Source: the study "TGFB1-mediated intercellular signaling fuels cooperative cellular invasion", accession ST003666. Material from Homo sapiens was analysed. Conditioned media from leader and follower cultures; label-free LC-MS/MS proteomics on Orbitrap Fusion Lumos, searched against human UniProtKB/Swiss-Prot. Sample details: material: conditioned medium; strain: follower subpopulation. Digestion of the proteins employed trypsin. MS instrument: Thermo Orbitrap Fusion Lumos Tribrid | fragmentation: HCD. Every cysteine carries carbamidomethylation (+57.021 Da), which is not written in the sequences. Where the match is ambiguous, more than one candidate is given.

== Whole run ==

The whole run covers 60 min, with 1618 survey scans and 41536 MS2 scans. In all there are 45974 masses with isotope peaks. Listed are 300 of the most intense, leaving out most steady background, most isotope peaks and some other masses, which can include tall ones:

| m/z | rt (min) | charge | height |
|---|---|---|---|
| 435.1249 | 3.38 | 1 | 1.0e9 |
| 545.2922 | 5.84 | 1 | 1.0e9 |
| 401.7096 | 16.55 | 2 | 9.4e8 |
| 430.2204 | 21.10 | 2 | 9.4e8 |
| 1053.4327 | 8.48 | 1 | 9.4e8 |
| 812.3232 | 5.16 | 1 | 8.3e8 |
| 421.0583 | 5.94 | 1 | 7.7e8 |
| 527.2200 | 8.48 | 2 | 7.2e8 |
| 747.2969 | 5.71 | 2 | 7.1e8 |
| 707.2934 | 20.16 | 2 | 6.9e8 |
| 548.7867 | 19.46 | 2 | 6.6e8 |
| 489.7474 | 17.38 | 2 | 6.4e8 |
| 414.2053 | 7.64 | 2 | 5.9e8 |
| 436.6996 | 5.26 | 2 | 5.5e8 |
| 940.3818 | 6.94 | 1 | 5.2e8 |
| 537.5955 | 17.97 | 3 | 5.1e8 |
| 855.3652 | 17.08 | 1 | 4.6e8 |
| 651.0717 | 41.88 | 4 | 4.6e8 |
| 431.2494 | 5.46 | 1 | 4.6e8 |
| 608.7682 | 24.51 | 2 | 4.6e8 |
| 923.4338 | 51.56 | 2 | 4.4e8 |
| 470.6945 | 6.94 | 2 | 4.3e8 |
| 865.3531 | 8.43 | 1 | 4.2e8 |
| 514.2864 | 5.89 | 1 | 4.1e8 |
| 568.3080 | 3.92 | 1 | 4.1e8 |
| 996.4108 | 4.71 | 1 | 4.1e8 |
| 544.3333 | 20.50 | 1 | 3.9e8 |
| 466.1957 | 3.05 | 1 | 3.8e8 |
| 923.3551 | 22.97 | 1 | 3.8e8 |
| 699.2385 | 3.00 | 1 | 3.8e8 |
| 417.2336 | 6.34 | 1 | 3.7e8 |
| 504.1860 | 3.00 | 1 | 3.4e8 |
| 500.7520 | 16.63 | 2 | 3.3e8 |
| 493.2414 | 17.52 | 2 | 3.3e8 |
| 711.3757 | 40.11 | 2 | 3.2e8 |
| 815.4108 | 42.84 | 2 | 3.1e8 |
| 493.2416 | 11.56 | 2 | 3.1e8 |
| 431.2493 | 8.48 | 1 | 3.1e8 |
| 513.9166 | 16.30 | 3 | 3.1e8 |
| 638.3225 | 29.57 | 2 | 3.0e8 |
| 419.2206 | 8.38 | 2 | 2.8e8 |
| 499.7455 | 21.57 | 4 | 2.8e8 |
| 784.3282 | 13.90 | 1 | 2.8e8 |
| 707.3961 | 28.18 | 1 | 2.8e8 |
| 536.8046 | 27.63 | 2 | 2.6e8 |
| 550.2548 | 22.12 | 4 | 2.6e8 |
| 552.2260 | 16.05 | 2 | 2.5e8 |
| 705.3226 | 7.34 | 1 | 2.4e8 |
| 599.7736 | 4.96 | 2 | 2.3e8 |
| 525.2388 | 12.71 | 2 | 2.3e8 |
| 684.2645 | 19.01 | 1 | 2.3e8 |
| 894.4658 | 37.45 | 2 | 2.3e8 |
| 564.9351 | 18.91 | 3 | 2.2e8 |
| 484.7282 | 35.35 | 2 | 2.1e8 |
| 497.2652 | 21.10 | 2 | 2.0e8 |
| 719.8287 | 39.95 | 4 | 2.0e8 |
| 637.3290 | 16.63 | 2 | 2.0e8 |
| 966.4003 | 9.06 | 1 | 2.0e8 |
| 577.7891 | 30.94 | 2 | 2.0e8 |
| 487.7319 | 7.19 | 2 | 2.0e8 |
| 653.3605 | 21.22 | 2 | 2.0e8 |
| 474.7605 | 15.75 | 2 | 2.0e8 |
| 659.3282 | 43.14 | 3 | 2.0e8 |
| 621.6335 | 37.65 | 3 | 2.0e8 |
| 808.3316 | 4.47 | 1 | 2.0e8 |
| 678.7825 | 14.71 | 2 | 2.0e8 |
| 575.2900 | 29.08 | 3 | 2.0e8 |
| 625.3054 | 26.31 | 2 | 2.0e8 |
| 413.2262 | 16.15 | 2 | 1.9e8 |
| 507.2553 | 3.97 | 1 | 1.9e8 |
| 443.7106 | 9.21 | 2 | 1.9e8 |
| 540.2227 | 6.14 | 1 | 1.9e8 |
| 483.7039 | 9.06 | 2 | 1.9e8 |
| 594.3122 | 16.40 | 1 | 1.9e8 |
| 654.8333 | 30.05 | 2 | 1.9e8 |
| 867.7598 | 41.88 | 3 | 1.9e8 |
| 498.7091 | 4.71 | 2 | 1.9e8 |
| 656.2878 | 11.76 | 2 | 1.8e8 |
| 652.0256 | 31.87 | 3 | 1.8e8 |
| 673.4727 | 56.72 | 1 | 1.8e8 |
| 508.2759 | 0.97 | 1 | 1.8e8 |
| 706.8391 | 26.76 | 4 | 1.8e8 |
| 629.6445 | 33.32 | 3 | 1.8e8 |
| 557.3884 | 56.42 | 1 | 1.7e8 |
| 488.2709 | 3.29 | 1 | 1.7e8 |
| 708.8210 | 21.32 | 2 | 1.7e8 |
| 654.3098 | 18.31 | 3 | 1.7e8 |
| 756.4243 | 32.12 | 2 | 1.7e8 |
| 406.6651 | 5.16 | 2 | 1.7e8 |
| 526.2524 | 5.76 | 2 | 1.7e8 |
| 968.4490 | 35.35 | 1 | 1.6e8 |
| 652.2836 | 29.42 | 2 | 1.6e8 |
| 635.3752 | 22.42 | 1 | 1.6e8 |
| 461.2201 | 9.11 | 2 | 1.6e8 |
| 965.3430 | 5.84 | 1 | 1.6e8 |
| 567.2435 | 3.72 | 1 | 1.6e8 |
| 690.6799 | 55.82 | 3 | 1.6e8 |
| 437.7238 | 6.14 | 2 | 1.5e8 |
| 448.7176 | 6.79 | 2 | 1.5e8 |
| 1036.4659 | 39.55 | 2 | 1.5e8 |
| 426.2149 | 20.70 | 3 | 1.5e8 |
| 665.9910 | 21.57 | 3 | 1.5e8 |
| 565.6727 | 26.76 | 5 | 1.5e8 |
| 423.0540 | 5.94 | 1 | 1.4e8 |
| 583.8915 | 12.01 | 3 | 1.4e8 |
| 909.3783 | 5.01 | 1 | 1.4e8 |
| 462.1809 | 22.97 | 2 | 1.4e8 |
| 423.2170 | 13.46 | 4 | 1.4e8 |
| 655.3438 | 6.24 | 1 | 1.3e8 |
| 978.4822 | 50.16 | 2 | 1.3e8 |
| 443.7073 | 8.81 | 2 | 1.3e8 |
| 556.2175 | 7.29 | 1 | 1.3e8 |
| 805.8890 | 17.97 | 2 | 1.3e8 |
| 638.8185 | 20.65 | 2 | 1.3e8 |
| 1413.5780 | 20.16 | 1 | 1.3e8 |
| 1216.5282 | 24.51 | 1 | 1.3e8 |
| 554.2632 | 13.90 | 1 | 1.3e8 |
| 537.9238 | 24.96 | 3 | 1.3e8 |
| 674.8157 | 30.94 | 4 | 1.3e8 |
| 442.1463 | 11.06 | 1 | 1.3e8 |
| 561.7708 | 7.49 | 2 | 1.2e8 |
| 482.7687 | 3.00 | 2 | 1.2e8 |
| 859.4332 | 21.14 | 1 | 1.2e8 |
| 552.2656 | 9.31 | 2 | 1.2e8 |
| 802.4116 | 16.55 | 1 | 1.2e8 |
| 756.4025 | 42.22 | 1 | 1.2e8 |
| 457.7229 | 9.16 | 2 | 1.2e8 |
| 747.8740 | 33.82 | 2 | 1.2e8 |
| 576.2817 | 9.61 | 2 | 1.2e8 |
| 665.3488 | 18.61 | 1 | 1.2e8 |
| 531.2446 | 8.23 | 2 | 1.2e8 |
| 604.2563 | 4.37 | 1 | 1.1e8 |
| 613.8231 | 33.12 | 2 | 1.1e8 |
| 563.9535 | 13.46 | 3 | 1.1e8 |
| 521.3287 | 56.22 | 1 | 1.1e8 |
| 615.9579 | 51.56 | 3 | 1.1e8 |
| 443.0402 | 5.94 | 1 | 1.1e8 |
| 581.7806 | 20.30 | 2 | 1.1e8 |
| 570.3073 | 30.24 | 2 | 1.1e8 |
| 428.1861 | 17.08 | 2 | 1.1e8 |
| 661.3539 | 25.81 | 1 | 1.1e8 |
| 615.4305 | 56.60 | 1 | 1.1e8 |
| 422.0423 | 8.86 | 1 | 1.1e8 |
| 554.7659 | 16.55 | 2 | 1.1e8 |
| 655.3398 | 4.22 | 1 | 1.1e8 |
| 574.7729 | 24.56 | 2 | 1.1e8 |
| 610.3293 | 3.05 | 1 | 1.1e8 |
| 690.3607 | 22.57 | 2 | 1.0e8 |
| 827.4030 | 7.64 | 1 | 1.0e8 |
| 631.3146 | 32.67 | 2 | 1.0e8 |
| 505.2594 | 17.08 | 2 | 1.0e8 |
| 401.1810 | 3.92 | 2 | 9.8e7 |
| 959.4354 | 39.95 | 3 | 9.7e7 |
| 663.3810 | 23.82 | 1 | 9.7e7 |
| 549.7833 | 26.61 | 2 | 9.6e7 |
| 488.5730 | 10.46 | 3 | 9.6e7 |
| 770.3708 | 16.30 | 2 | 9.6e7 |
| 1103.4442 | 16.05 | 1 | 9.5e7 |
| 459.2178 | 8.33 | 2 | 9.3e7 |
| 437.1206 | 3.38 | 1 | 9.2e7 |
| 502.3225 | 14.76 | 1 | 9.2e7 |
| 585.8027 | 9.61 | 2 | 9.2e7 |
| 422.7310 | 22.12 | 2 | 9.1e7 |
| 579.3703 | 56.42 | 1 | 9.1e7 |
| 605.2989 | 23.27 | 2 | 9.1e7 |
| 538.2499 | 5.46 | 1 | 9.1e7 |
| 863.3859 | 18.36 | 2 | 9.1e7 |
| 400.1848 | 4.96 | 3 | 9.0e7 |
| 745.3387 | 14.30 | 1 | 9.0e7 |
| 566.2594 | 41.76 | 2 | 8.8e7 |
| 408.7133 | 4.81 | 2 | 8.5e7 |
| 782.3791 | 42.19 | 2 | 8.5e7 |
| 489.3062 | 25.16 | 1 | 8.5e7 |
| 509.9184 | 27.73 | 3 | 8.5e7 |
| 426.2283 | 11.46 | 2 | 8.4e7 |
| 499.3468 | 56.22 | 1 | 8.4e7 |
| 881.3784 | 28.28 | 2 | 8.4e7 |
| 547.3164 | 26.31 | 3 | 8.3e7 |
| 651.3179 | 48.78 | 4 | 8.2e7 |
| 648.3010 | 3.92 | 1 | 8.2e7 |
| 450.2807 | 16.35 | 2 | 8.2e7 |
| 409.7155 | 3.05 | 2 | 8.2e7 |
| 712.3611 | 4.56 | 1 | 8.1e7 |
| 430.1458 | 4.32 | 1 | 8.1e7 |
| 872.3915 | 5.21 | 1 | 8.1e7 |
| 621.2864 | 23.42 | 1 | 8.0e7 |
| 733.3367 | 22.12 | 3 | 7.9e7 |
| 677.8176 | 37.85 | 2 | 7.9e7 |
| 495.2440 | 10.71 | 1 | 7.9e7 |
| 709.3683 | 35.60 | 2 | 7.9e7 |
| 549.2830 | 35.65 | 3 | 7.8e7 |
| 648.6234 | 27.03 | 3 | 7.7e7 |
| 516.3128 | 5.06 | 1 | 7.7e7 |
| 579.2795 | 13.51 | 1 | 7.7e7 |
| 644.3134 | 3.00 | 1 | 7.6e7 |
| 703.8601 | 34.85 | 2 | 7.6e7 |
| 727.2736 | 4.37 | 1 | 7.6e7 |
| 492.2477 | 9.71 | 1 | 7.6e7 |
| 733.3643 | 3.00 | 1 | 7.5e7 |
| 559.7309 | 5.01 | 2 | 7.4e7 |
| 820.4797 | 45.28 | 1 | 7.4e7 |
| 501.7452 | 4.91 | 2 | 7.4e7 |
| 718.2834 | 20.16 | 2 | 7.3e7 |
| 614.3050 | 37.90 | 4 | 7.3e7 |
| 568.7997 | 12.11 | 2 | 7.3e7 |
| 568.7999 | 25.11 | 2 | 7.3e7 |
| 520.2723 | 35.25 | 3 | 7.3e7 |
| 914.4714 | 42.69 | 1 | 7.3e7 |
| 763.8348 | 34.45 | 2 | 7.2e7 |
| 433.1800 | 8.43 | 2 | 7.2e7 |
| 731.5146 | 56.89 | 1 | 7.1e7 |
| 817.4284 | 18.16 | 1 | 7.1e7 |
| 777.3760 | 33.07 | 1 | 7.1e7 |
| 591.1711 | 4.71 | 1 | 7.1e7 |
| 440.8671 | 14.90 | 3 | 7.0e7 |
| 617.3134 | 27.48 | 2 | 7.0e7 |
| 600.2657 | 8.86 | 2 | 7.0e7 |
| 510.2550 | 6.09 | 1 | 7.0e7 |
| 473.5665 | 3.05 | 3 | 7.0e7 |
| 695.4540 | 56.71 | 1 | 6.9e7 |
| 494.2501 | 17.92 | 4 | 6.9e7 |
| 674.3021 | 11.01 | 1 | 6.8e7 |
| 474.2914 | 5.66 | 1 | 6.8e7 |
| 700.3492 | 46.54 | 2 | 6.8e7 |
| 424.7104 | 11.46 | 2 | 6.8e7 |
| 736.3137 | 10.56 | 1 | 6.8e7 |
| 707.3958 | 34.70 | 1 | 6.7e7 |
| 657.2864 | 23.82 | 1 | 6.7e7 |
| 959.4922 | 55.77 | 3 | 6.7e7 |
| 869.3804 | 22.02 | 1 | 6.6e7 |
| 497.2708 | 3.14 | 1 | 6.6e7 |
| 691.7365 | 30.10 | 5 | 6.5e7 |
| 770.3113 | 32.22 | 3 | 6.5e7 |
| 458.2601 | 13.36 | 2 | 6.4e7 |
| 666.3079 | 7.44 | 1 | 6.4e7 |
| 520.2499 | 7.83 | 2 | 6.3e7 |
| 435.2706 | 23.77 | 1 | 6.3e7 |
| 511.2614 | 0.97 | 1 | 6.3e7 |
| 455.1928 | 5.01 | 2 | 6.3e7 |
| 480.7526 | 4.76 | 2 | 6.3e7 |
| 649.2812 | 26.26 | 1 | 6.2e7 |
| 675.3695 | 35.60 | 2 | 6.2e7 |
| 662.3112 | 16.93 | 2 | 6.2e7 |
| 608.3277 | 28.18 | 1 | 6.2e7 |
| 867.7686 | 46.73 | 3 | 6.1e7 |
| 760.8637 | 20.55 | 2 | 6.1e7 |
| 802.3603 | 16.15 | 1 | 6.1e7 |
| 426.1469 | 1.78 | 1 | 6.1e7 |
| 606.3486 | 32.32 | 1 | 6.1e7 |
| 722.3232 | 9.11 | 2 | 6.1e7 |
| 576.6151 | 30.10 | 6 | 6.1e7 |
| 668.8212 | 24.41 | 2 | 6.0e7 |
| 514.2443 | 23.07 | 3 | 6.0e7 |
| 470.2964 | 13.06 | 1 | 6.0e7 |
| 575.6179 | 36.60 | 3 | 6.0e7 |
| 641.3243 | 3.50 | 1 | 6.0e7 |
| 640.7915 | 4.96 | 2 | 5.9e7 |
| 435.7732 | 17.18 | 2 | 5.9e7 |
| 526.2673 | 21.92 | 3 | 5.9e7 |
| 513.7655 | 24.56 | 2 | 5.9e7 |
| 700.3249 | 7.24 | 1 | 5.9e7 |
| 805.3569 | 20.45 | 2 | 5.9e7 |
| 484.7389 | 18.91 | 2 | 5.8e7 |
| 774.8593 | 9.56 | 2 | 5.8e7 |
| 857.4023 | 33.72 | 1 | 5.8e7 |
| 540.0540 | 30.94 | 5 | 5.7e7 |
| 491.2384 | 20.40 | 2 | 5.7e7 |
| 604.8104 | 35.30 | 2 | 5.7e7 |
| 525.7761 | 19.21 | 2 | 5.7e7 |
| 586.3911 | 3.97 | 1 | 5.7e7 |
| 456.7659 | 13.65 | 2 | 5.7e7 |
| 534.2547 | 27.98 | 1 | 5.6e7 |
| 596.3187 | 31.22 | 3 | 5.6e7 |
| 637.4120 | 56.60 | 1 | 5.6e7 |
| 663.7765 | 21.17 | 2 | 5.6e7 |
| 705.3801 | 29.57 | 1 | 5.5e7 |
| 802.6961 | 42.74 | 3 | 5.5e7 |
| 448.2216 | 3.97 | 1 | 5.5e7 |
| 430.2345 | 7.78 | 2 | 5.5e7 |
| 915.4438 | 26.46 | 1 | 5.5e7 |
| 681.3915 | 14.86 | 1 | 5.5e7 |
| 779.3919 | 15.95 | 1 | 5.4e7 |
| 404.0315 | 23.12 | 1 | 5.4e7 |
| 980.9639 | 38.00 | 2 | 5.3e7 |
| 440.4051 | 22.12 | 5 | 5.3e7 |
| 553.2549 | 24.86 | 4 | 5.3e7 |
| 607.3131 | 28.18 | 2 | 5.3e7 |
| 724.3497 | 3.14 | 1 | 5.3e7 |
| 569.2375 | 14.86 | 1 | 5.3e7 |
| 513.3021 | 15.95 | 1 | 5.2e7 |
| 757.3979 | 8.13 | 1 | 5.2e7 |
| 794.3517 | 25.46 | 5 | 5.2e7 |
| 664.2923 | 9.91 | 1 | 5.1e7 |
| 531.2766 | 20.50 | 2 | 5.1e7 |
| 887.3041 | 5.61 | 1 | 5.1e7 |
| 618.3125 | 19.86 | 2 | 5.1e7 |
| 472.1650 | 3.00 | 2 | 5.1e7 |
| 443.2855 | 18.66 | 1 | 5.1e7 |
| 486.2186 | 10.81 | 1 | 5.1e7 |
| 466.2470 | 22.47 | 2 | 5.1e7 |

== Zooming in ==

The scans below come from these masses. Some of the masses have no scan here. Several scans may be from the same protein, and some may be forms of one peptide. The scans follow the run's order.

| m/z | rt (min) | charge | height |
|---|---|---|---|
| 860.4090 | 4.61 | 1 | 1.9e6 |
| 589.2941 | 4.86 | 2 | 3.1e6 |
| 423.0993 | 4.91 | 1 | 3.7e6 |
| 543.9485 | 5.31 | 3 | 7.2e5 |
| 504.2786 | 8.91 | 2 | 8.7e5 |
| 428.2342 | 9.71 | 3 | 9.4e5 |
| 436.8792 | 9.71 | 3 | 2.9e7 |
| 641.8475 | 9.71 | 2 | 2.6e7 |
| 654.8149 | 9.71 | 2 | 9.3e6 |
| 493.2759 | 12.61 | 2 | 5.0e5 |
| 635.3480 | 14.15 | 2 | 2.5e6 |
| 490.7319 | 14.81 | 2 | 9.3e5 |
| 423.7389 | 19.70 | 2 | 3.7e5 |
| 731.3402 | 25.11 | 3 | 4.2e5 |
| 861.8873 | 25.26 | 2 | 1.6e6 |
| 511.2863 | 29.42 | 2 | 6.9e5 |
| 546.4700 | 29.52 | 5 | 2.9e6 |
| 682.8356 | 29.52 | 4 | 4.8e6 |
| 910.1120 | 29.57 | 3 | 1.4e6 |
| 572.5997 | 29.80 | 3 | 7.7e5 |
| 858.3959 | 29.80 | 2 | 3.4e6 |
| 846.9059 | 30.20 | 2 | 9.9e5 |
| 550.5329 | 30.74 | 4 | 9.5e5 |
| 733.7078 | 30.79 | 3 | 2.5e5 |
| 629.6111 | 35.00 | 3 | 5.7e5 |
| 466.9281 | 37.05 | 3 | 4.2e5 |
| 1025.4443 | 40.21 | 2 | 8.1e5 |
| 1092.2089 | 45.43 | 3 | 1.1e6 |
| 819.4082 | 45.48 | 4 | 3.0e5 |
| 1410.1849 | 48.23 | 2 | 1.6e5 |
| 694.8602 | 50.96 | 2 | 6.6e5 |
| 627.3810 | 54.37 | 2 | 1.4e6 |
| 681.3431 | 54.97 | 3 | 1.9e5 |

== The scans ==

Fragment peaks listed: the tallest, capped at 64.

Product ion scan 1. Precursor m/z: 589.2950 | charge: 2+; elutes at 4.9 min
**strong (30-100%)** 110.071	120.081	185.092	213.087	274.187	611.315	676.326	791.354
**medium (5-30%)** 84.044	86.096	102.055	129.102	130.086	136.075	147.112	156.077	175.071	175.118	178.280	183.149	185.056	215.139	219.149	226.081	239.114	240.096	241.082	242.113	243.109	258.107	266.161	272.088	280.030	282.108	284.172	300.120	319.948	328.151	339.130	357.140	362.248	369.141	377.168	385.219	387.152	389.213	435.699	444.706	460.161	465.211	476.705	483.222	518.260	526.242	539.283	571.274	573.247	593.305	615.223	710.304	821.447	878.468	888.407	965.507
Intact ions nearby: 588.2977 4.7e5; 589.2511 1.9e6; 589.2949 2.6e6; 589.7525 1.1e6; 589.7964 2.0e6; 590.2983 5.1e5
Fragment annotation:
ion	m/z
y1 +K	147.112
y2 +H	284.172
y3 +T	385.219
y5 +PE	611.315
y7 +PL	821.447
y8 +G	878.468
y9 +S	965.507
b2 +PD	213.087
b3 +S	300.120
b4 +G	357.140
y1-18	129.102
y1-17	130.086
y2-18	266.161
y5-18	593.305
b3-18	282.108
b4-18	339.130
a2	185.092
int. SGP	242.113
int. PET	328.151
int. PETH	465.211
imm E-18	84.044
imm L/I	86.096
imm E	102.055
imm H	110.071
Sequence: PDSGPLPETHK (confident, 99%)
Source protein: Neurosecretory protein VGF (VGF, O15240)

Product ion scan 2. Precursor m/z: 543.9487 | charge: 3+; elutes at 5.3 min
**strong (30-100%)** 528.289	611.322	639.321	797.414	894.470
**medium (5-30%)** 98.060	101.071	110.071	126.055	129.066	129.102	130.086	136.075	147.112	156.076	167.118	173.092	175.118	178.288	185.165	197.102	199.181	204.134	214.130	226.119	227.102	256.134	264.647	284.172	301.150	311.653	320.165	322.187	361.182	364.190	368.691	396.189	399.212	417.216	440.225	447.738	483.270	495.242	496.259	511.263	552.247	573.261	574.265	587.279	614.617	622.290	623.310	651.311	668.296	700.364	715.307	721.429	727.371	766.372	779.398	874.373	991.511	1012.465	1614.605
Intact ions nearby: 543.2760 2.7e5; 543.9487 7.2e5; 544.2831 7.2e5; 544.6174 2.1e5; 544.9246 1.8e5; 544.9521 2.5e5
Fragment annotation:
ion	m/z
y1 +K	147.112
y2 +H	284.172
y5 +SSE	587.279
y6 +L	700.364
y7 +P	797.414
y7(2+)	399.212
y8 +P	894.470
y8(2+)	447.738
y9(2+) +P	496.259
b2 +GR	214.130
b4 +PE	440.225
b5 +A	511.263
b5(2+)	256.134
b6 +Q	639.321
b6(2+)	320.165
b7(2+) +P	368.691
b8(2+) +P	417.216
y1-18	129.102
y1-17	130.086
y3-17	396.189
y7-18	779.398
b2-17	197.102
b6-17	622.290
b6-17(2+)	311.653
a5	483.270
a6	611.322
int. QP	226.119
int. PE	227.102
int. PLSSEH	651.311
imm Q	101.071
imm H	110.071
Sequence: GRPEAQPPPLSSEHK (confident, 99%)
Source protein: Neurosecretory protein VGF (VGF, O15240)

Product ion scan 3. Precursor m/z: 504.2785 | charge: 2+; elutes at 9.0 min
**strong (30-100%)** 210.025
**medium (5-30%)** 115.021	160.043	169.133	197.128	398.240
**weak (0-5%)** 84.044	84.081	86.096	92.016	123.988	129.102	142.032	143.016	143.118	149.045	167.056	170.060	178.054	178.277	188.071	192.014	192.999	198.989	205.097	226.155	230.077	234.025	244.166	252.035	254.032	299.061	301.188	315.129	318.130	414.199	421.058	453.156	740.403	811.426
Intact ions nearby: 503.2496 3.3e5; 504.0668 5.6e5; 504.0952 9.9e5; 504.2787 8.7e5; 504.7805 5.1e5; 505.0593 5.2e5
Fragment annotation:
ion	m/z
y2 +PK	244.166
y3 +G	301.188
y4 +P	398.240
y9	811.426
b2 +PV	197.128
y1-18	129.102
y2-18	226.155
a2	169.133
int. AGDA	315.129
imm K-17	84.081
Sequence: PVAGDAVPGPK (confident, 99%)
Source protein: Neurosecretory protein VGF (VGF, O15240)

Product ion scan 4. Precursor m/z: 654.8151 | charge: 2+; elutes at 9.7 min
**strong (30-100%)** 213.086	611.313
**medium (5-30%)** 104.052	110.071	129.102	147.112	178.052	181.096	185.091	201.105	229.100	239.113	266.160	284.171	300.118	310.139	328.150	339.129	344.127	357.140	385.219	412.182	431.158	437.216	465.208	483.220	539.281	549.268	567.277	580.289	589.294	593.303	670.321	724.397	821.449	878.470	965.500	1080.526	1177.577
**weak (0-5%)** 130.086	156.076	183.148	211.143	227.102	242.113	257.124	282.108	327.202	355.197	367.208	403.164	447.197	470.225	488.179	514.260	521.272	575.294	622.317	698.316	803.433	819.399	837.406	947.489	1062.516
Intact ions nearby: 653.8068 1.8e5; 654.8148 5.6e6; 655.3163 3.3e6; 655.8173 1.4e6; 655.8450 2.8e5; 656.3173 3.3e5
Compared with scan 1, this peptide measures about 131.04 Da heavier. Shared peaks include scan 1's y1, y2, y3, y5, y7, y8 and y9. Moved by the same mass: that scan's b2 to 344.127 (b3 here), b3 to 431.158 (b4 here), b4 to 488.179 (b5 here).
Fragment annotation:
ion	m/z
y1 +K	147.112
y2 +H	284.171
y3 +T	385.219
y4 +E	514.260
y5 +P	611.313
y6 +L	724.397
y7 +P	821.449
y8 +G	878.470
y9 +S	965.500
y10 +D	1080.526
y11 +P	1177.577
y11(2+)	589.294
b2 +MP	229.100
b3 +D	344.127
b4 +S	431.158
b5 +G	488.179
b7 +PL	698.316
y1-18	129.102
y1-17	130.086
y2-18	266.160
y3-18	367.208
y5-18	593.303
y7-18	803.433
y9-18	947.489
y10-18	1062.516
y11-18(2+)	580.289
a2	201.105
a4	403.164
a7	670.321
int. PL-28	183.148
int. PD-28	185.091
int. PL	211.143
int. PD	213.086
int. PE	227.102
int. TH	239.113
int. SGP	242.113
int. PDS-18	282.108
int. PDS	300.118
int. PET-18	310.139
int. PET	328.150
int. SGPL	355.197
int. PDSG	357.140
int. PETH	465.208
int. PDSGPL	567.277
imm M	104.052
imm H	110.071
Sequence: MPDSGPLPETHK (confident, 99%)
Source protein: Neurosecretory protein VGF (VGF, O15240)

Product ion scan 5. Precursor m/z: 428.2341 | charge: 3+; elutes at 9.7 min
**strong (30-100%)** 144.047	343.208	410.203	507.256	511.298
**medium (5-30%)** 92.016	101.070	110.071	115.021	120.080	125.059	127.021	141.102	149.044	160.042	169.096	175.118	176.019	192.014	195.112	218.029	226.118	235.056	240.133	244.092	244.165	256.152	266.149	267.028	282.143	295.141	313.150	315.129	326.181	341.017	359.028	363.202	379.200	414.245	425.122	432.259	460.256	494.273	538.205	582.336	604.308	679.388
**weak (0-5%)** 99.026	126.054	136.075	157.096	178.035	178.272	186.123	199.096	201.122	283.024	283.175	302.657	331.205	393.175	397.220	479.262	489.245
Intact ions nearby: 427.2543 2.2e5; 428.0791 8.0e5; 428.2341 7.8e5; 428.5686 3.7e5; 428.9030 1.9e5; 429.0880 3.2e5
Fragment annotation:
ion	m/z
y1 +R	175.118
y3 +PA	343.208
y4 +A	414.245
y5 +P	511.298
y5(2+)	256.152
y6 +A	582.336
y7 +P	679.388
b3 +SPQ	313.150
b4 +P	410.203
b5 +P	507.256
b6 +P	604.308
y3-17	326.181
y4-17	397.220
y5-17	494.273
b3-18	295.141
b4-17	393.175
b5-18	489.245
a2	157.096
a5	479.262
int. PA-28	141.102
int. PA	169.096
int. PP	195.112
int. PQ	226.118
int. APA	240.133
int. PPA	266.149
int. PPPA	363.202
int. PPPPA	460.256
imm Q	101.070
Sequence: SPQPPPPAPAPAR (confident, 99%)
Source protein: Neurosecretory protein VGF (VGF, O15240)

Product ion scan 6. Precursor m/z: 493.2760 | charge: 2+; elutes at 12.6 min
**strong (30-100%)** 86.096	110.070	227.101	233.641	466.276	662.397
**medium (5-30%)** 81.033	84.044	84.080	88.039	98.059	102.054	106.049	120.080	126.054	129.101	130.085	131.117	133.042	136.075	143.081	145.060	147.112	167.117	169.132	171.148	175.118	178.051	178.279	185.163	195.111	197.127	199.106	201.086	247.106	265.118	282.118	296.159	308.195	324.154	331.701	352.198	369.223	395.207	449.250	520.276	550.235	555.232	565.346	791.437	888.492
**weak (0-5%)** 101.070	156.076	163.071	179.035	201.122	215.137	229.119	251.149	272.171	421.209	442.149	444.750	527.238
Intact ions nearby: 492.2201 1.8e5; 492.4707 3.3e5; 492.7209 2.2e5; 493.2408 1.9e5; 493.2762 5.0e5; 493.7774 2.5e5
Fragment annotation:
ion	m/z
y1 +R	175.118
y2 +P	272.171
y3 +P	369.223
y4 +P	466.276
y4(2+)	233.641
y5 +V	565.346
y6 +P	662.397
y6(2+)	331.701
y7 +E	791.437
y8 +P	888.492
y8(2+)	444.750
b2 +PP	195.111
b3 +E	324.154
b4 +P	421.209
b5 +V	520.276
y3-17	352.198
y4-17	449.250
a2	167.117
a3	296.159
int. PV-28	169.132
int. PV	197.127
int. PE-28	199.106
int. PE	227.101
imm E-18	84.044
imm E	102.054
Sequence: PPEPVPPPR (confident, 99%)
Source protein: Neurosecretory protein VGF (VGF, O15240)

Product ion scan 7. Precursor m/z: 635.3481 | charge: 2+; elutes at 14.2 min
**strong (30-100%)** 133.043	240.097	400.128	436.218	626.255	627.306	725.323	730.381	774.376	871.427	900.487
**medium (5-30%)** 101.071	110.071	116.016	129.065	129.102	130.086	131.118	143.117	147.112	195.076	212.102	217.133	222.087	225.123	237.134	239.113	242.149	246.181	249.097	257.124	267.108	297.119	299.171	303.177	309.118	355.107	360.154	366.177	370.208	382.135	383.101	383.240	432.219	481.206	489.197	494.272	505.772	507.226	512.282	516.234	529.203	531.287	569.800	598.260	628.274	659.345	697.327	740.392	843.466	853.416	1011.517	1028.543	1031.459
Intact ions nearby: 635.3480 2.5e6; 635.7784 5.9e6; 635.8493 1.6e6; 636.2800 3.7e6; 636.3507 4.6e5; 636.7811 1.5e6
Fragment annotation:
ion	m/z
y3 +AGR	303.177
y4 +E	432.219
y5 +V	531.287
y6 +Q	659.345
y7 +A	730.381
y8 +L	843.466
y9 +G	900.487
y10 +Q	1028.543
b2 +LQ	242.149
b3 +Q	370.208
y10-17	1011.517
y10-18(2+)	505.772
y11-18(2+)	569.800
b2-17	225.123
int. QGL	299.171
imm Q	101.071
Sequence: LQQGLAQVEAGR (confident, 99%)
Source protein: Neurosecretory protein VGF (VGF, O15240)

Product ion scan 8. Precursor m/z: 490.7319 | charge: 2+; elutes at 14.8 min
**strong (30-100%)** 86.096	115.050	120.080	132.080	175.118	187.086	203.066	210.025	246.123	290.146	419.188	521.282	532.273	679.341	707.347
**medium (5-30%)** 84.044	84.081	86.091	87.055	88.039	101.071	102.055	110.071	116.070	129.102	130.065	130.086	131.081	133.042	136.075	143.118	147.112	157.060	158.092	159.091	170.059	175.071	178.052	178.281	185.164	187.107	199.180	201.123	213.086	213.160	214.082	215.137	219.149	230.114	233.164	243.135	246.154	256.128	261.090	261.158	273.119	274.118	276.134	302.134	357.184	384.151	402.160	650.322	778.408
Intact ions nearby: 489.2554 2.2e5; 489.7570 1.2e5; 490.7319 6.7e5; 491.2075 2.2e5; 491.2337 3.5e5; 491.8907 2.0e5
Fragment annotation:
ion	m/z
y1 +R	175.118
y2 +A	246.154
y4 +FQ	521.282
y5 +E	650.322
y6 +G	707.347
b2 +SW	274.118
y1-17	158.092
y3-17	357.184
a2	246.123
imm E-18	84.044
imm Q	101.071
imm E	102.055
imm F	120.080
imm W	159.091
Sequence: SWGEFQAR (confident, 98%)
Source protein: Neurosecretory protein VGF (VGF, O15240)

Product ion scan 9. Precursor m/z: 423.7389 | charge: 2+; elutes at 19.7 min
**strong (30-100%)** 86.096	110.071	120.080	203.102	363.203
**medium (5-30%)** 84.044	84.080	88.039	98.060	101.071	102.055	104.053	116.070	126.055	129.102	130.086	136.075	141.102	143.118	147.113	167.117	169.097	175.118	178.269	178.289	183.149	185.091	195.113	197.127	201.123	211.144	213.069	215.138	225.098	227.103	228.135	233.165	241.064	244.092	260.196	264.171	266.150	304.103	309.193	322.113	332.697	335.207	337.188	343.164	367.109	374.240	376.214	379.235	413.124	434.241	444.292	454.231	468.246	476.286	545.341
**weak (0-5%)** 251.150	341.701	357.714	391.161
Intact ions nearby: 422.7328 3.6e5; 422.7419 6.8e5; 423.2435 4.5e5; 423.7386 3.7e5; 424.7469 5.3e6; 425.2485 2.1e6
Fragment annotation:
ion	m/z
y2 +PS	203.102
y5 +PPA	468.246
b2 +AP	169.097
b4 +LP	379.235
b5 +P	476.286
y1-18	88.039
y2-18	185.091
b3-18	264.171
a2	141.102
int. PPA	266.150
int. PPPA	363.203
imm L/I	86.096
Sequence: APLPPPAPS (probable, 90%)
Source protein: Neurosecretory protein VGF (VGF, O15240) (or a close relative)

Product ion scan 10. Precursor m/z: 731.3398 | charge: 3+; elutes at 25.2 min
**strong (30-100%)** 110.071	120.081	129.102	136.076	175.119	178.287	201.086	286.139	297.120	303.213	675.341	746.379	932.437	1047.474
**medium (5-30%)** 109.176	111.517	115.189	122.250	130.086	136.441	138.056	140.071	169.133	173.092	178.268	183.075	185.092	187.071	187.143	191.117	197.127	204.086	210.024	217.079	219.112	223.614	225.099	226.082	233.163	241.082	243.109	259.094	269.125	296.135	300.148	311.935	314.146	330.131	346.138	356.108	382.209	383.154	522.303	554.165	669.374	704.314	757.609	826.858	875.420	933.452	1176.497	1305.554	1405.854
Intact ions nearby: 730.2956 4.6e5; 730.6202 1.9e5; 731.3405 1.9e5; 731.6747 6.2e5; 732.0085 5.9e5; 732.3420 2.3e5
Fragment annotation:
ion	m/z
y1 +R	175.119
y2 +K	303.213
y6	675.341
y7 +A	746.379
y8 +E	875.420
y9 +G	932.437
y10 +D	1047.474
y12 +EE	1305.554
y15(2+) +FAE	826.858
b2 +QN	243.109
b3 +A	314.146
b2-18	225.099
b2-17	226.082
b3-18	296.135
b3-17	297.120
b5-18	522.303
b6-18	669.374
int. AE-28	173.092
int. AE-18	183.075
int. GE	187.071
int. FA-28	191.117
int. AE	201.086
int. FA	219.112
int. EE-18	241.082
int. EE	259.094
int. AEE	330.131
imm F	120.081
Sequence: QNALLFAEEEDGEAGAEDKR (confident, 99%)
Source protein: Neurosecretory protein VGF (VGF, O15240)

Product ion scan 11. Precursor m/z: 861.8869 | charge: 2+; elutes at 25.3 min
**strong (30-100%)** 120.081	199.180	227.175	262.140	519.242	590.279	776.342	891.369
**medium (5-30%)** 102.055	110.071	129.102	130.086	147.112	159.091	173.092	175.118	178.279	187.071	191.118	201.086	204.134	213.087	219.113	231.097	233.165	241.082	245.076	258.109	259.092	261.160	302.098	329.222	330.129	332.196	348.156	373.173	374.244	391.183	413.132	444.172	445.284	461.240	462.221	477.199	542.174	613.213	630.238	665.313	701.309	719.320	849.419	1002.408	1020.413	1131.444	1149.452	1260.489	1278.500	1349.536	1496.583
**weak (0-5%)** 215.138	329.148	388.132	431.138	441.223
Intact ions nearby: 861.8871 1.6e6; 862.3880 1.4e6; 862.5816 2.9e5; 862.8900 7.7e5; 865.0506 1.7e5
Fragment annotation:
ion	m/z
y1 +K	147.112
y2 +D	262.140
y3 +E	391.183
y4 +A	462.221
y5 +G	519.242
y6 +A	590.279
y7 +E	719.320
y8 +G	776.342
y9 +D	891.369
y10 +E	1020.413
y11 +E	1149.452
y12 +E	1278.500
y13 +A	1349.536
b2 +LL	227.175
b3 +F	374.244
b4 +A	445.284
y1-18	129.102
y1-17	130.086
y3-18	373.173
y7-18	701.309
y10-18	1002.408
y11-18	1131.444
y12-18	1260.489
a2	199.180
int. AE-28	173.092
int. GE	187.071
int. FA-28	191.118
int. AE	201.086
int. FA	219.113
int. EE-28	231.097
int. LF-28	233.165
int. EE-18	241.082
int. ED	245.076
int. GEA	258.109
int. EE	259.092
int. LF	261.160
int. EDG	302.098
int. EAGA	329.148
int. AEE	330.129
int. LFA	332.196
int. FAE	348.156
int. EEDG	431.138
int. LFAE	461.240
int. FAEE	477.199
imm E	102.055
imm F	120.081
Sequence: LLFAEEEDGEAGAEDK (confident, 99%)
Source protein: Neurosecretory protein VGF (VGF, O15240)

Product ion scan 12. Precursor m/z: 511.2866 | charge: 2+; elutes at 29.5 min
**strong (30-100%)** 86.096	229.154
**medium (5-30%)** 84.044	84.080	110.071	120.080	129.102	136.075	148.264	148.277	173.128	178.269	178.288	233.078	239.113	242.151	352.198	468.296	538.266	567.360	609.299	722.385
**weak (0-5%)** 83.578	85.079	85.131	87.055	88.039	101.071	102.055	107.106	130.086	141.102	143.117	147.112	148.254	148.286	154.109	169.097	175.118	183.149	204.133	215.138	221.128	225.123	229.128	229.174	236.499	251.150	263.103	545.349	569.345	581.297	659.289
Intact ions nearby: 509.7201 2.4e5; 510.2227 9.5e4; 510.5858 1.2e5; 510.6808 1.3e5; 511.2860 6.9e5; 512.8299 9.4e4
Fragment annotation:
ion	m/z
y2 +PL	229.154
b2 +TH	239.113
b3 +L	352.198
b5 +GE	538.266
b6 +A	609.299
b7 +L	722.385
int. AP-28	141.102
int. AP	169.097
int. HL	251.150
imm E-18	84.044
imm L/I	86.096
imm E	102.055
imm H	110.071
Sequence: THLGEALAPL (confident, 99%)
Source protein: Neurosecretory protein VGF (VGF, O15240)

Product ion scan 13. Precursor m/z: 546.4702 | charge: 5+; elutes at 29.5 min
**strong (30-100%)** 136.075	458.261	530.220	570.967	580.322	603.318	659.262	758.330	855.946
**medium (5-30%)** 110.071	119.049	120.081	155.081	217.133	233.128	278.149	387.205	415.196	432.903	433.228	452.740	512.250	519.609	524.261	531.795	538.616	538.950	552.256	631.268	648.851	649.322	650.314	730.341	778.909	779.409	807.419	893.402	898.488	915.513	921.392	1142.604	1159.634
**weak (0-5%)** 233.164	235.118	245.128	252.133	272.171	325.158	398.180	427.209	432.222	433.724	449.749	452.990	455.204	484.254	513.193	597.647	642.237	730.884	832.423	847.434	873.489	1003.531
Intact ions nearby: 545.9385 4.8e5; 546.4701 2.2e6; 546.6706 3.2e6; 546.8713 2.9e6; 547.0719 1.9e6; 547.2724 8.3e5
Fragment annotation:
ion	m/z
y2 +PR	272.171
y7	915.513
y7(2+)	458.261
y8(2+) +F	531.795
y9 +P	1159.634
y9(2+)	580.322
y10(2+) +H	648.851
y10(3+)	432.903
y12(2+) +PY	778.909
y12(3+)	519.609
y13(2+) +G	807.419
y13(3+)	538.616
y14(2+) +P	855.946
y14(3+)	570.967
y15(3+) +P	603.318
b3 +REE	415.196
b4 +D	530.220
b5 +E	659.262
b6 +V	758.330
b7 +Y	921.392
y7-17	898.488
y7-17(2+)	449.749
y9-17	1142.604
y14-17(2+)	847.434
b4-17	513.193
b5-17	642.237
a5	631.268
a6	730.341
a7	893.402
int. PG	155.081
int. PF-28	217.133
int. HP	235.118
int. PF	245.128
int. PPG	252.133
int. PYH	398.180
int. GPYH	455.204
int. PPGPY	512.250
int. PGPYH	552.256
imm H	110.071
imm F	120.081
imm Y	136.075
y13(3+) M+1	538.950
y12(2+) M+1	779.409
Sequence: REEDEVYPPGPYHPFPNYIRPR (confident, 99%)
Source protein: Neurosecretory protein VGF (VGF, O15240)

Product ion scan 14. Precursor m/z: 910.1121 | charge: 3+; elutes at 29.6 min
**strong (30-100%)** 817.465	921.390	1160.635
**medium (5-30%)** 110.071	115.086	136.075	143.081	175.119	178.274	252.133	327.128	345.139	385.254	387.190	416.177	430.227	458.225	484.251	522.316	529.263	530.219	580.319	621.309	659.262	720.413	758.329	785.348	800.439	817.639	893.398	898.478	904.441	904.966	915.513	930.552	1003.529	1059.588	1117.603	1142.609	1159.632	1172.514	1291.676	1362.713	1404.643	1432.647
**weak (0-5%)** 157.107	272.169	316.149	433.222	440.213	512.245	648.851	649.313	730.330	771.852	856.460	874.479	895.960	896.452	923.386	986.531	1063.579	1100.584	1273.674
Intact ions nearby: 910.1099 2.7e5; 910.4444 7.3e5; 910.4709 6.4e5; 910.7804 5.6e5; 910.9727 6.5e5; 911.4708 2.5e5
Same neutral mass as scan 13, at another charge and at about the same time. The peaks in common include scan 13's b5, b6, b7, y2, y7, y9, y9(2+) and y10(2+).
Fragment annotation:
ion	m/z
y1 +R	175.119
y2 +P	272.169
y7	915.513
y9 +PF	1159.632
y9(2+)	580.319
y10(2+) +H	648.851
b4	530.219
b5 +E	659.262
b6 +V	758.329
b7 +Y	921.390
b10 +PPG	1172.514
b12 +PY	1432.647
b13(2+) +H	785.348
y1-18	157.107
y7-17	898.478
y9-17	1142.609
y15-17(2+)	895.960
a6	730.330
a7	893.398
a12	1404.643
precursor-17(3+)	904.441
int. PPG	252.133
int. PPGPY	512.245
imm H	110.071
imm Y	136.075
Sequence: REEDEVYPPGPYHPFPNYIRPR (probable, 90%)
Source protein: Neurosecretory protein VGF (VGF, O15240)

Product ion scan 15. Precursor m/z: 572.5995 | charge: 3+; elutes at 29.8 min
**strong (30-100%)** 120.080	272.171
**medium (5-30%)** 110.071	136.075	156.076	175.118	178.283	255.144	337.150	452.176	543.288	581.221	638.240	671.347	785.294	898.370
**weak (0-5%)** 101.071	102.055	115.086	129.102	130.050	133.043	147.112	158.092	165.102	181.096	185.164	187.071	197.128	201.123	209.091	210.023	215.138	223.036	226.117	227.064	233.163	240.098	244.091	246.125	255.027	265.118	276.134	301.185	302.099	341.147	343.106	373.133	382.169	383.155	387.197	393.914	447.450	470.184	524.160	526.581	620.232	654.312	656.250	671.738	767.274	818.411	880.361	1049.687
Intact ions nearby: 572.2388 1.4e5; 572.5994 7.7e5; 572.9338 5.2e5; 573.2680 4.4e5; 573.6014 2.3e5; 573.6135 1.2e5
Fragment annotation:
ion	m/z
y1 +R	175.118
y2 +P	272.171
y3 +D	387.197
y5 +GV	543.288
y6 +Q	671.347
y7 +F	818.411
b4	470.184
b6 +EG	656.250
b7 +E	785.294
b8 +L	898.370
y1-17	158.092
y2-17	255.144
y6-17	654.312
b2-18	209.091
b3-18	337.150
b4-18	452.176
b5-18	581.221
b6-18	638.240
b7-18	767.274
b8-18	880.361
a1	102.055
int. EG	187.071
int. PQ	226.117
int. QD	244.091
int. FQ	276.134
int. DEG	302.099
int. PQD	341.147
int. QDE	373.133
imm Q	101.071
imm F	120.080
Sequence: EPQDEGELFQGVDPR (confident, 99%)
Source protein: Neurosecretory protein VGF (VGF, O15240)

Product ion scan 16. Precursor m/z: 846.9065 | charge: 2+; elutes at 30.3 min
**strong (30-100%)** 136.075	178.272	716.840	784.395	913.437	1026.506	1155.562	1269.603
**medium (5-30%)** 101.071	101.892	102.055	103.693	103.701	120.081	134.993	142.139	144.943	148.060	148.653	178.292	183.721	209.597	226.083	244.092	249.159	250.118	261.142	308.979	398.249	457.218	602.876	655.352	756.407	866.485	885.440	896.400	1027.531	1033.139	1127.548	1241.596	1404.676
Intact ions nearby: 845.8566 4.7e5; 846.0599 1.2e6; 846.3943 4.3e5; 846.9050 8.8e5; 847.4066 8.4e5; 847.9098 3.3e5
Fragment annotation:
ion	m/z
y1 +E	148.060
y2 +I	261.142
b3 +RLQ	398.249
b5 +EQ	655.352
b6 +E	784.395
b7 +E	913.437
b7(2+)	457.218
b8 +L	1026.506
b9 +E	1155.562
b10 +N	1269.603
b11(2+) +Y	716.840
b7-17	896.400
a7	885.440
int. EN-18	226.083
int. EN	244.092
imm Q	101.071
imm E	102.055
imm Y	136.075
Sequence: RLQEQEELENYIE (confident, 99%)
Source protein: Neurosecretory protein VGF (VGF, O15240)

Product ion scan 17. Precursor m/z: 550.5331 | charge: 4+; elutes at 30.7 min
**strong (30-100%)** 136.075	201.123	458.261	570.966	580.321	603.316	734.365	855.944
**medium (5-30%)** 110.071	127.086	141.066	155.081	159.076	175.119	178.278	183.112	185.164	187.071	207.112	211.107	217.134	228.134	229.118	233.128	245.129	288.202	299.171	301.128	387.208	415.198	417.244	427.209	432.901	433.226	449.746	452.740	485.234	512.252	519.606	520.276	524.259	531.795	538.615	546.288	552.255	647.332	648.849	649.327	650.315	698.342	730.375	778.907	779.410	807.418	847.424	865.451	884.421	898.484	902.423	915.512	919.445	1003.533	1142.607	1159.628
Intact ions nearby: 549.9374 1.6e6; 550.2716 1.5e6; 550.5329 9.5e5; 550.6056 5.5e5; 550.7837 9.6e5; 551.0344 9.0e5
Compared with scan 14, this peptide measures about 529.21 Da lighter. Recurring here: scan 14's y1, y7, y9, y9(2+) and y10(2+). Shifted by that mass: that scan's b6 to 229.118 (b2 here).
Fragment annotation:
ion	m/z
y1 +R	175.119
y7	915.512
y7(2+)	458.261
y8(2+) +F	531.795
y9 +P	1159.628
y9(2+)	580.321
y10(2+) +H	648.849
y10(3+)	432.901
y11(2+) +Y	730.375
y12(2+) +P	778.907
y12(3+)	519.606
y13(2+) +G	807.418
y13(3+)	538.615
y14(2+) +P	855.944
y14(3+)	570.966
y15(3+) +P	603.316
y15(4+)	452.740
b2 +EV	229.118
y7-17	898.484
y7-17(2+)	449.746
y9-17	1142.607
y14-17(2+)	847.424
b2-18	211.107
a2	201.123
int. PG-28	127.086
int. PG	155.081
int. PF-28	217.134
int. PF	245.129
int. YH	301.128
int. YPPG	415.198
int. PPGPY	512.252
int. PGPYH	552.255
imm H	110.071
imm Y	136.075
y12(2+) M+1	779.410
Sequence: EVYPPGPYHPFPNYIRPR (confident, 99%)
Source protein: Neurosecretory protein VGF (VGF, O15240)

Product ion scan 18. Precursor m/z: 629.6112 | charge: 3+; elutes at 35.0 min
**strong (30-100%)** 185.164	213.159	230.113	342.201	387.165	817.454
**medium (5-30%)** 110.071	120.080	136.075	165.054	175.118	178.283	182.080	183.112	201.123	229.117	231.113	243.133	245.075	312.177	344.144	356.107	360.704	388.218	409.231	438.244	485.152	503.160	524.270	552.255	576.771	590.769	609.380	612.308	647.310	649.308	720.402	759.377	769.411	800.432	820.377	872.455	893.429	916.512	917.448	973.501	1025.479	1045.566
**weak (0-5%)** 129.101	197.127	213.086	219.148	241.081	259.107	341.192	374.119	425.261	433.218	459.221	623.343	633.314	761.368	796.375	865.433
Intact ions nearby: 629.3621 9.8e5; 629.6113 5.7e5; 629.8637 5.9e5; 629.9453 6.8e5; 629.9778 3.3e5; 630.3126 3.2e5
Fragment annotation:
ion	m/z
y2 +PN	230.113
y9	1025.479
b3 +EED	374.119
b4 +E	503.160
y2-17	213.086
b2-18	241.081
b3-18	356.107
b4-18	485.152
imm H	110.071
imm F	120.080
imm Y	136.075
Sequence: EEDEVYPPGPYHPFPN (likely, 65%); another sequence or form (unlikely, 35%)
Source protein: Neurosecretory protein VGF (VGF, O15240), if the peptide is right

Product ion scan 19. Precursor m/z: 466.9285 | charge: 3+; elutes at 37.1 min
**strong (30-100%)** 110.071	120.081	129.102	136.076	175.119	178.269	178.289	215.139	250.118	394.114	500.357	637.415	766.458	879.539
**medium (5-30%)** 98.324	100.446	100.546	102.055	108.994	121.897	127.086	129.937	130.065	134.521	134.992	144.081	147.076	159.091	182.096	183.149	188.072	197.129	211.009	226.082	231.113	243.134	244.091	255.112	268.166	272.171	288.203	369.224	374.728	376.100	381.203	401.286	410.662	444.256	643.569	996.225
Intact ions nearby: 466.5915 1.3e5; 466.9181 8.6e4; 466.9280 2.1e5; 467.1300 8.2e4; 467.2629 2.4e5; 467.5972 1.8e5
Fragment annotation:
ion	m/z
y1 +R	175.119
y2 +L	288.203
y3 +L	401.286
y4 +V	500.357
y5 +H	637.415
y6 +E	766.458
y7 +I	879.539
b2 +LE	243.134
y6-18(2+)	374.728
a2	215.139
int. EN-18	226.082
int. EN	244.091
imm E	102.055
imm H	110.071
imm Y	136.076
Sequence: LENYIEHVLLR (confident, 99%)
Source protein: Neurosecretory protein VGF (VGF, O15240)

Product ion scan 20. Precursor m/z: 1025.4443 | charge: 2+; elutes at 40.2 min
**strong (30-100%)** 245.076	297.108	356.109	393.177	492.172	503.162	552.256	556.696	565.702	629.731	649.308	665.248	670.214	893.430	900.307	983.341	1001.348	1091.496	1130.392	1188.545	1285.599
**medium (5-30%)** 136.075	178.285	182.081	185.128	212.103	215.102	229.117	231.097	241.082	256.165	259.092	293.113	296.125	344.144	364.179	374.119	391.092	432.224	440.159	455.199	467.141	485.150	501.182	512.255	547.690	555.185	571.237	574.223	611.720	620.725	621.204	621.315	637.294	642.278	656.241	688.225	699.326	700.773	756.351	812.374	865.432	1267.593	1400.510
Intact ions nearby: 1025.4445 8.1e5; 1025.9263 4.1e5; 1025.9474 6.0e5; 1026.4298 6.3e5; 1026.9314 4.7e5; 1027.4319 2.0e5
Fragment annotation:
ion	m/z
y1 +Y	182.081
y2 +N	296.125
y3 +P	393.177
y5 +PF	637.294
y9	1091.496
y10 +P	1188.545
y11 +P	1285.599
b2 +EE	259.092
b3 +D	374.119
b4 +E	503.162
b2-18	241.082
b3-18	356.109
b4-18	485.150
a2	231.097
int. DEV	344.144
int. PGPYH	552.256
int. PPGPYH	649.308
imm Y	136.075
Sequence: EEDEVYPPGPYHPFPNY (confident, 99%)
Source protein: Neurosecretory protein VGF (VGF, O15240)

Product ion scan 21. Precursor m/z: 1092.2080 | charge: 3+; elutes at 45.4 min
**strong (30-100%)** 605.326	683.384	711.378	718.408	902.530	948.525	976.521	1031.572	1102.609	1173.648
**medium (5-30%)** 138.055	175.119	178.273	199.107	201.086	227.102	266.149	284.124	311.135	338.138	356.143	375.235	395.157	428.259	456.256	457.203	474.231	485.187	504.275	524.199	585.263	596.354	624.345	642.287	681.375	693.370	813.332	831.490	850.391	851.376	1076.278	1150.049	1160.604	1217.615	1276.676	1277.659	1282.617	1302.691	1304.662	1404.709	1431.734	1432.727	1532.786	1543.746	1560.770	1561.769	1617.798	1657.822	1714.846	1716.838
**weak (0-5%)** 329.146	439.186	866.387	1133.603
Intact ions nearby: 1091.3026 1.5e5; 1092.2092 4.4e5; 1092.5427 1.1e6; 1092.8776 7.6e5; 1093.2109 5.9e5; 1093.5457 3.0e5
Fragment annotation:
ion	m/z
y1 +R	175.119
y3 +TV	375.235
y4 +E	504.275
y5 +T	605.326
y6 +L	718.408
y7 +L	831.490
y8 +A	902.530
y9 +E	1031.572
y10 +A	1102.609
y11 +A	1173.648
y12 +E	1302.691
y13 +E	1431.734
y15 +PE	1657.822
y22(2+)	1150.049
y25(2+) +PPA	1282.617
b4	456.256
b6 +PA	624.345
b7 +S	711.378
b10 +PPA	976.521
b12 +PS	1160.604
b13 +G	1217.615
b14 +S	1304.662
b15 +Q	1432.727
b16 +Q	1560.770
b17 +G	1617.798
b18 +P	1714.846
b7-18	693.370
b16-17	1543.746
a4	428.259
a6	596.354
a7	683.384
a10	948.525
a16	1532.786
int. PE-28	199.107
int. EA	201.086
int. PE	227.102
int. PPA	266.149
int. GPE	284.124
int. PSGS	329.146
int. PEE	356.143
int. PSGSQ	457.203
int. PEEE	485.187
int. PSGSQQ	585.263
b16 M+1	1561.769
Sequence: ALDRPASPPAPSGSQQGPEEEAAEALLTETVR (confident, 99%)
Source protein: Neurosecretory protein VGF (VGF, O15240)

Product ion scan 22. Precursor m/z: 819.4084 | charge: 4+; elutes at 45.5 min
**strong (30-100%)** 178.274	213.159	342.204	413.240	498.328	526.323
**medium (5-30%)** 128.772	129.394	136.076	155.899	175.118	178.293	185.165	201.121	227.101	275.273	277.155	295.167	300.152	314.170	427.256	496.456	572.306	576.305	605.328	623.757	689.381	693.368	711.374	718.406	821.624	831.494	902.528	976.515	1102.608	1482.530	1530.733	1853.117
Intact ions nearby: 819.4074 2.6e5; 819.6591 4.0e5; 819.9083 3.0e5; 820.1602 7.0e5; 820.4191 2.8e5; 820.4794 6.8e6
Same neutral mass as scan 21, at another charge and at about the same time. Shared peaks include that scan's b7, b10, y1, y5, y6, y7, y8 and y10.
Fragment annotation:
ion	m/z
y1 +R	175.118
y5	605.328
y6 +L	718.406
y7 +L	831.494
y8 +A	902.528
y10 +AE	1102.608
b3 +ALD	300.152
b5(2+) +RP	277.155
b7 +AS	711.374
b10 +PPA	976.515
b7-18	693.368
int. EAL	314.170
int. EALL	427.256
Sequence: ALDRPASPPAPSGSQQGPEEEAAEALLTETVR (probable, 90%)
Source protein: Neurosecretory protein VGF (VGF, O15240)

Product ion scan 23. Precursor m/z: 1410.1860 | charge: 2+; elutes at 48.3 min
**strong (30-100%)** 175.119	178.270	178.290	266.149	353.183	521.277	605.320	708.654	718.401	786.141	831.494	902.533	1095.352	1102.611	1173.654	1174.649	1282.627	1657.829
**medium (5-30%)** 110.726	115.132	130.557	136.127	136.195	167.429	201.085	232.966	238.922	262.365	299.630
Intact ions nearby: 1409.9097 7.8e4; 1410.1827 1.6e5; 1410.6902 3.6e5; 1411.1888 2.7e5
Relative to scan 21, the neutral mass is about 455.24 Da lighter. The peaks in common include scan 21's y5, y6, y7, y8, y10, y11, y15 and y25(2+). Shifted by that mass: that scan's b10 to 521.277 (b6 here).
Fragment annotation:
ion	m/z
y1 +R	175.119
y5	605.320
y6 +L	718.401
y7 +L	831.494
y8 +A	902.533
y10 +AE	1102.611
y11 +A	1173.654
y15	1657.829
y25(2+)	1282.627
b4	353.183
b6 +PA	521.277
int. EA	201.085
int. PPA	266.149
y11 M+1	1174.649
Sequence: PASPPAPSGSQQGPEEEAAEALLTETVR (probable, 90%)
Source protein: Neurosecretory protein VGF (VGF, O15240)

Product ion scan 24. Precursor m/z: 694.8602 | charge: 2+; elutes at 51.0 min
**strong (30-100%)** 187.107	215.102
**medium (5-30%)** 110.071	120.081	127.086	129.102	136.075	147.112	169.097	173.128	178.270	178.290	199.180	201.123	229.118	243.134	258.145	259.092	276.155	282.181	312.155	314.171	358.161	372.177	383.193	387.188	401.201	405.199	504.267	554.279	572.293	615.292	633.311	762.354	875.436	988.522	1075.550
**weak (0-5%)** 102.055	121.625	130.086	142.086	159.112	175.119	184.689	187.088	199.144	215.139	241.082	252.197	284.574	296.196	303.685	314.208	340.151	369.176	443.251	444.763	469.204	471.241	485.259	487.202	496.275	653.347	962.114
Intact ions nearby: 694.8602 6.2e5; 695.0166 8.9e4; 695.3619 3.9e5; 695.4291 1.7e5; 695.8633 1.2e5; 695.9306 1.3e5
Fragment annotation:
ion	m/z
y1 +K	147.112
y2 +E	276.155
y3 +E	405.199
y4 +V	504.267
y5 +E	633.311
y6 +E	762.354
y7 +I	875.436
y8 +I	988.522
y9 +S	1075.550
b2 +DV	215.102
b3 +V	314.171
b4 +S	401.201
y1-18	129.102
y1-17	130.086
y2-18	258.145
y3-18	387.188
y5-18	615.292
b4-18	383.193
b5-18	496.275
a2	187.107
int. SI-28	173.128
int. VV	199.144
int. SI	201.123
int. IE-28	215.139
int. EV	229.118
int. EE-18	241.082
int. IE	243.134
int. EE	259.092
int. SII-18	296.196
int. SII	314.208
int. EEV-18	340.151
int. EEV	358.161
int. IEE	372.177
int. SIIE	443.251
int. IIEE	485.259
int. EEVE	487.202
imm E	102.055
Sequence: DVVSIIEEVEEK (confident, 99%)
Source protein: Neurosecretory protein VGF (VGF, O15240)

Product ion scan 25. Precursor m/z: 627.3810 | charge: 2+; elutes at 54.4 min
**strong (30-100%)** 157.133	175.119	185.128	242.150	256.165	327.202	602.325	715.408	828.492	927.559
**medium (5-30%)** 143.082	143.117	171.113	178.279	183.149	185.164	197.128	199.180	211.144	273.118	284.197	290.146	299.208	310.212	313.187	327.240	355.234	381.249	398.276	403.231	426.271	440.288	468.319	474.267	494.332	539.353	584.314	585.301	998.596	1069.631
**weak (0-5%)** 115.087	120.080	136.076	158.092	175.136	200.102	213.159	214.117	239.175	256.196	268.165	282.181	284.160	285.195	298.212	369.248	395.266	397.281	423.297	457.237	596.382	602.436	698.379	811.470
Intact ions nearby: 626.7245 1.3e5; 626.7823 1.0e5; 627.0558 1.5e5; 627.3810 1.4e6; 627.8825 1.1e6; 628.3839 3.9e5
Fragment annotation:
ion	m/z
y1 +R	175.119
y2 +D	290.146
y3 +L	403.231
y4 +A	474.267
y5 +Q	602.325
y6 +L	715.408
y7 +L	828.492
y8 +V	927.559
y9 +A	998.596
y10 +A	1069.631
b2 +AL	185.128
b3 +A	256.165
b4 +A	327.202
b5 +V	426.271
b6 +L	539.353
y1-17	158.092
y2-17	273.118
y4-17	457.237
y5-18	584.314
y5-17	585.301
y6-17	698.379
y7-17	811.470
a2	157.133
a4	299.208
a5	398.276
int. AA-28	115.087
int. AA	143.082
int. AV-28	143.117
int. AV	171.113
int. VL-28	185.164
int. QA	200.102
int. VL	213.159
int. LQ	242.150
int. AVL	284.197
int. LQA	313.187
int. LLQ	355.234
int. AVLL	397.281
Sequence: ALAAVLLQALDR (confident, 99%)
Source protein: Neurosecretory protein VGF (VGF, O15240)

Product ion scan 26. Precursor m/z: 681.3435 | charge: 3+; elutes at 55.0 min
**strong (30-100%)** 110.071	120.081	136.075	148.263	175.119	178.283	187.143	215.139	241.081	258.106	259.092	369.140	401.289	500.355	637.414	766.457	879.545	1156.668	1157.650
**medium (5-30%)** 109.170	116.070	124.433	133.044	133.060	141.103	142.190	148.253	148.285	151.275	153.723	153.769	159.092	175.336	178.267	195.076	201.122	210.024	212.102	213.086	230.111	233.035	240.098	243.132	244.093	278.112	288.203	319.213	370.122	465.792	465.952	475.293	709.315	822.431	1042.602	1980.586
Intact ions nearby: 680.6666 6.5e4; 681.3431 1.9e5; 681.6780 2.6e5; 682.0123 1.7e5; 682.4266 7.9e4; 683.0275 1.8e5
Compared with scan 19, the neutral mass is about 643.24 Da heavier. Shared peaks include that scan's y1, y2, y3, y4, y5, y6 and y7.
Fragment annotation:
ion	m/z
y1 +R	175.119
y2 +L	288.203
y3 +L	401.289
y4 +V	500.355
y5 +H	637.414
y5(2+)	319.213
y6 +E	766.457
y7 +I	879.545
y8 +Y	1042.602
b2 +QE	258.106
b2-18	240.098
b2-17	241.081
b3-17	369.140
a2	230.111
int. EL-28	215.139
int. EL	243.132
int. EN	244.093
int. EE	259.092
int. NY	278.112
imm H	110.071
imm Y	136.075
Sequence: QEQEELENYIEHVLLR (confident, 99%)
Source protein: Neurosecretory protein VGF (VGF, O15240)

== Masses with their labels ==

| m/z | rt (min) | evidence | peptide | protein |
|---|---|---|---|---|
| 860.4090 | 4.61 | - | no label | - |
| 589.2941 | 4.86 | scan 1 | PDSGPLPETHK | VGF |
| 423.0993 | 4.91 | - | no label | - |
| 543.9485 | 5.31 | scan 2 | GRPEAQPPPLSSEHK | VGF |
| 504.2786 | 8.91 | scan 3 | PVAGDAVPGPK | VGF |
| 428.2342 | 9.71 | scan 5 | SPQPPPPAPAPAR | VGF |
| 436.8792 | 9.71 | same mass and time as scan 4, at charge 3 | MPDSGPLPETHK | VGF |
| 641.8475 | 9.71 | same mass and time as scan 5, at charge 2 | SPQPPPPAPAPAR | VGF |
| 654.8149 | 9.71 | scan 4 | MPDSGPLPETHK | VGF |
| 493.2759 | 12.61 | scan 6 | PPEPVPPPR | VGF |
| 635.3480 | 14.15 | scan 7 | LQQGLAQVEAGR | VGF |
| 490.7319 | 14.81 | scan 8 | SWGEFQAR | VGF |
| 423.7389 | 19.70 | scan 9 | APLPPPAPS | VGF (or a close relative) |
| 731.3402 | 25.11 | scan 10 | QNALLFAEEEDGEAGAEDKR | VGF |
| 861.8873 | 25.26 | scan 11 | LLFAEEEDGEAGAEDK | VGF |
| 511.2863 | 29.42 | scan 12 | THLGEALAPL | VGF |
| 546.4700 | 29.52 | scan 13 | REEDEVYPPGPYHPFPNYIRPR | VGF |
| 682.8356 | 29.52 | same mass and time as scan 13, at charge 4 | REEDEVYPPGPYHPFPNYIRPR | VGF |
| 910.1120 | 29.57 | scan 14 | REEDEVYPPGPYHPFPNYIRPR | VGF |
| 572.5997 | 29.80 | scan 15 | EPQDEGELFQGVDPR | VGF |
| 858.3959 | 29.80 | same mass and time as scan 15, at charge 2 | EPQDEGELFQGVDPR | VGF |
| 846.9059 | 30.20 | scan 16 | RLQEQEELENYIE | VGF |
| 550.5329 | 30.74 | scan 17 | EVYPPGPYHPFPNYIRPR | VGF |
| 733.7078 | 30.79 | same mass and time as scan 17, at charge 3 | EVYPPGPYHPFPNYIRPR | VGF |
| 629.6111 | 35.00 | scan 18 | EEDEVYPPGPYHPFPN (uncertain) | VGF, if the peptide is right |
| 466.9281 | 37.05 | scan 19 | LENYIEHVLLR | VGF |
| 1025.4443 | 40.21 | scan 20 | EEDEVYPPGPYHPFPNY | VGF |
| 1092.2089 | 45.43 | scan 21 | ALDRPASPPAPSGSQQGPEEEAAEALLTETVR | VGF |
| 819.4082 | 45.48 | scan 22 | ALDRPASPPAPSGSQQGPEEEAAEALLTETVR | VGF |
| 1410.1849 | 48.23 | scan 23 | PASPPAPSGSQQGPEEEAAEALLTETVR | VGF |
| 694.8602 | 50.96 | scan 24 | DVVSIIEEVEEK | VGF |
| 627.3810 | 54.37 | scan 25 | ALAAVLLQALDR | VGF |
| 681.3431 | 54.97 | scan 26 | QEQEELENYIEHVLLR | VGF |

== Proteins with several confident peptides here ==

- Scans 1, 2, 3, 4, 5, 6, 7, 8, 9, 10, 11, 12, 13, 14, 15, 16, 17, 19, 20, 21, 22, 23, 24, 25 and 26: 23 peptides of Neurosecretory protein VGF (VGF, O15240). These scans cover residues 26-40, 42-52, 66-120, 209-216, 221-229, 235-246, 256-265, 297-308, 400-419, 468-479, 487-495, 505-517, 532-553 and 596-613 of its 615 residues. 1 of the peptides could also come from a close relative. Scan 18 may belong here too.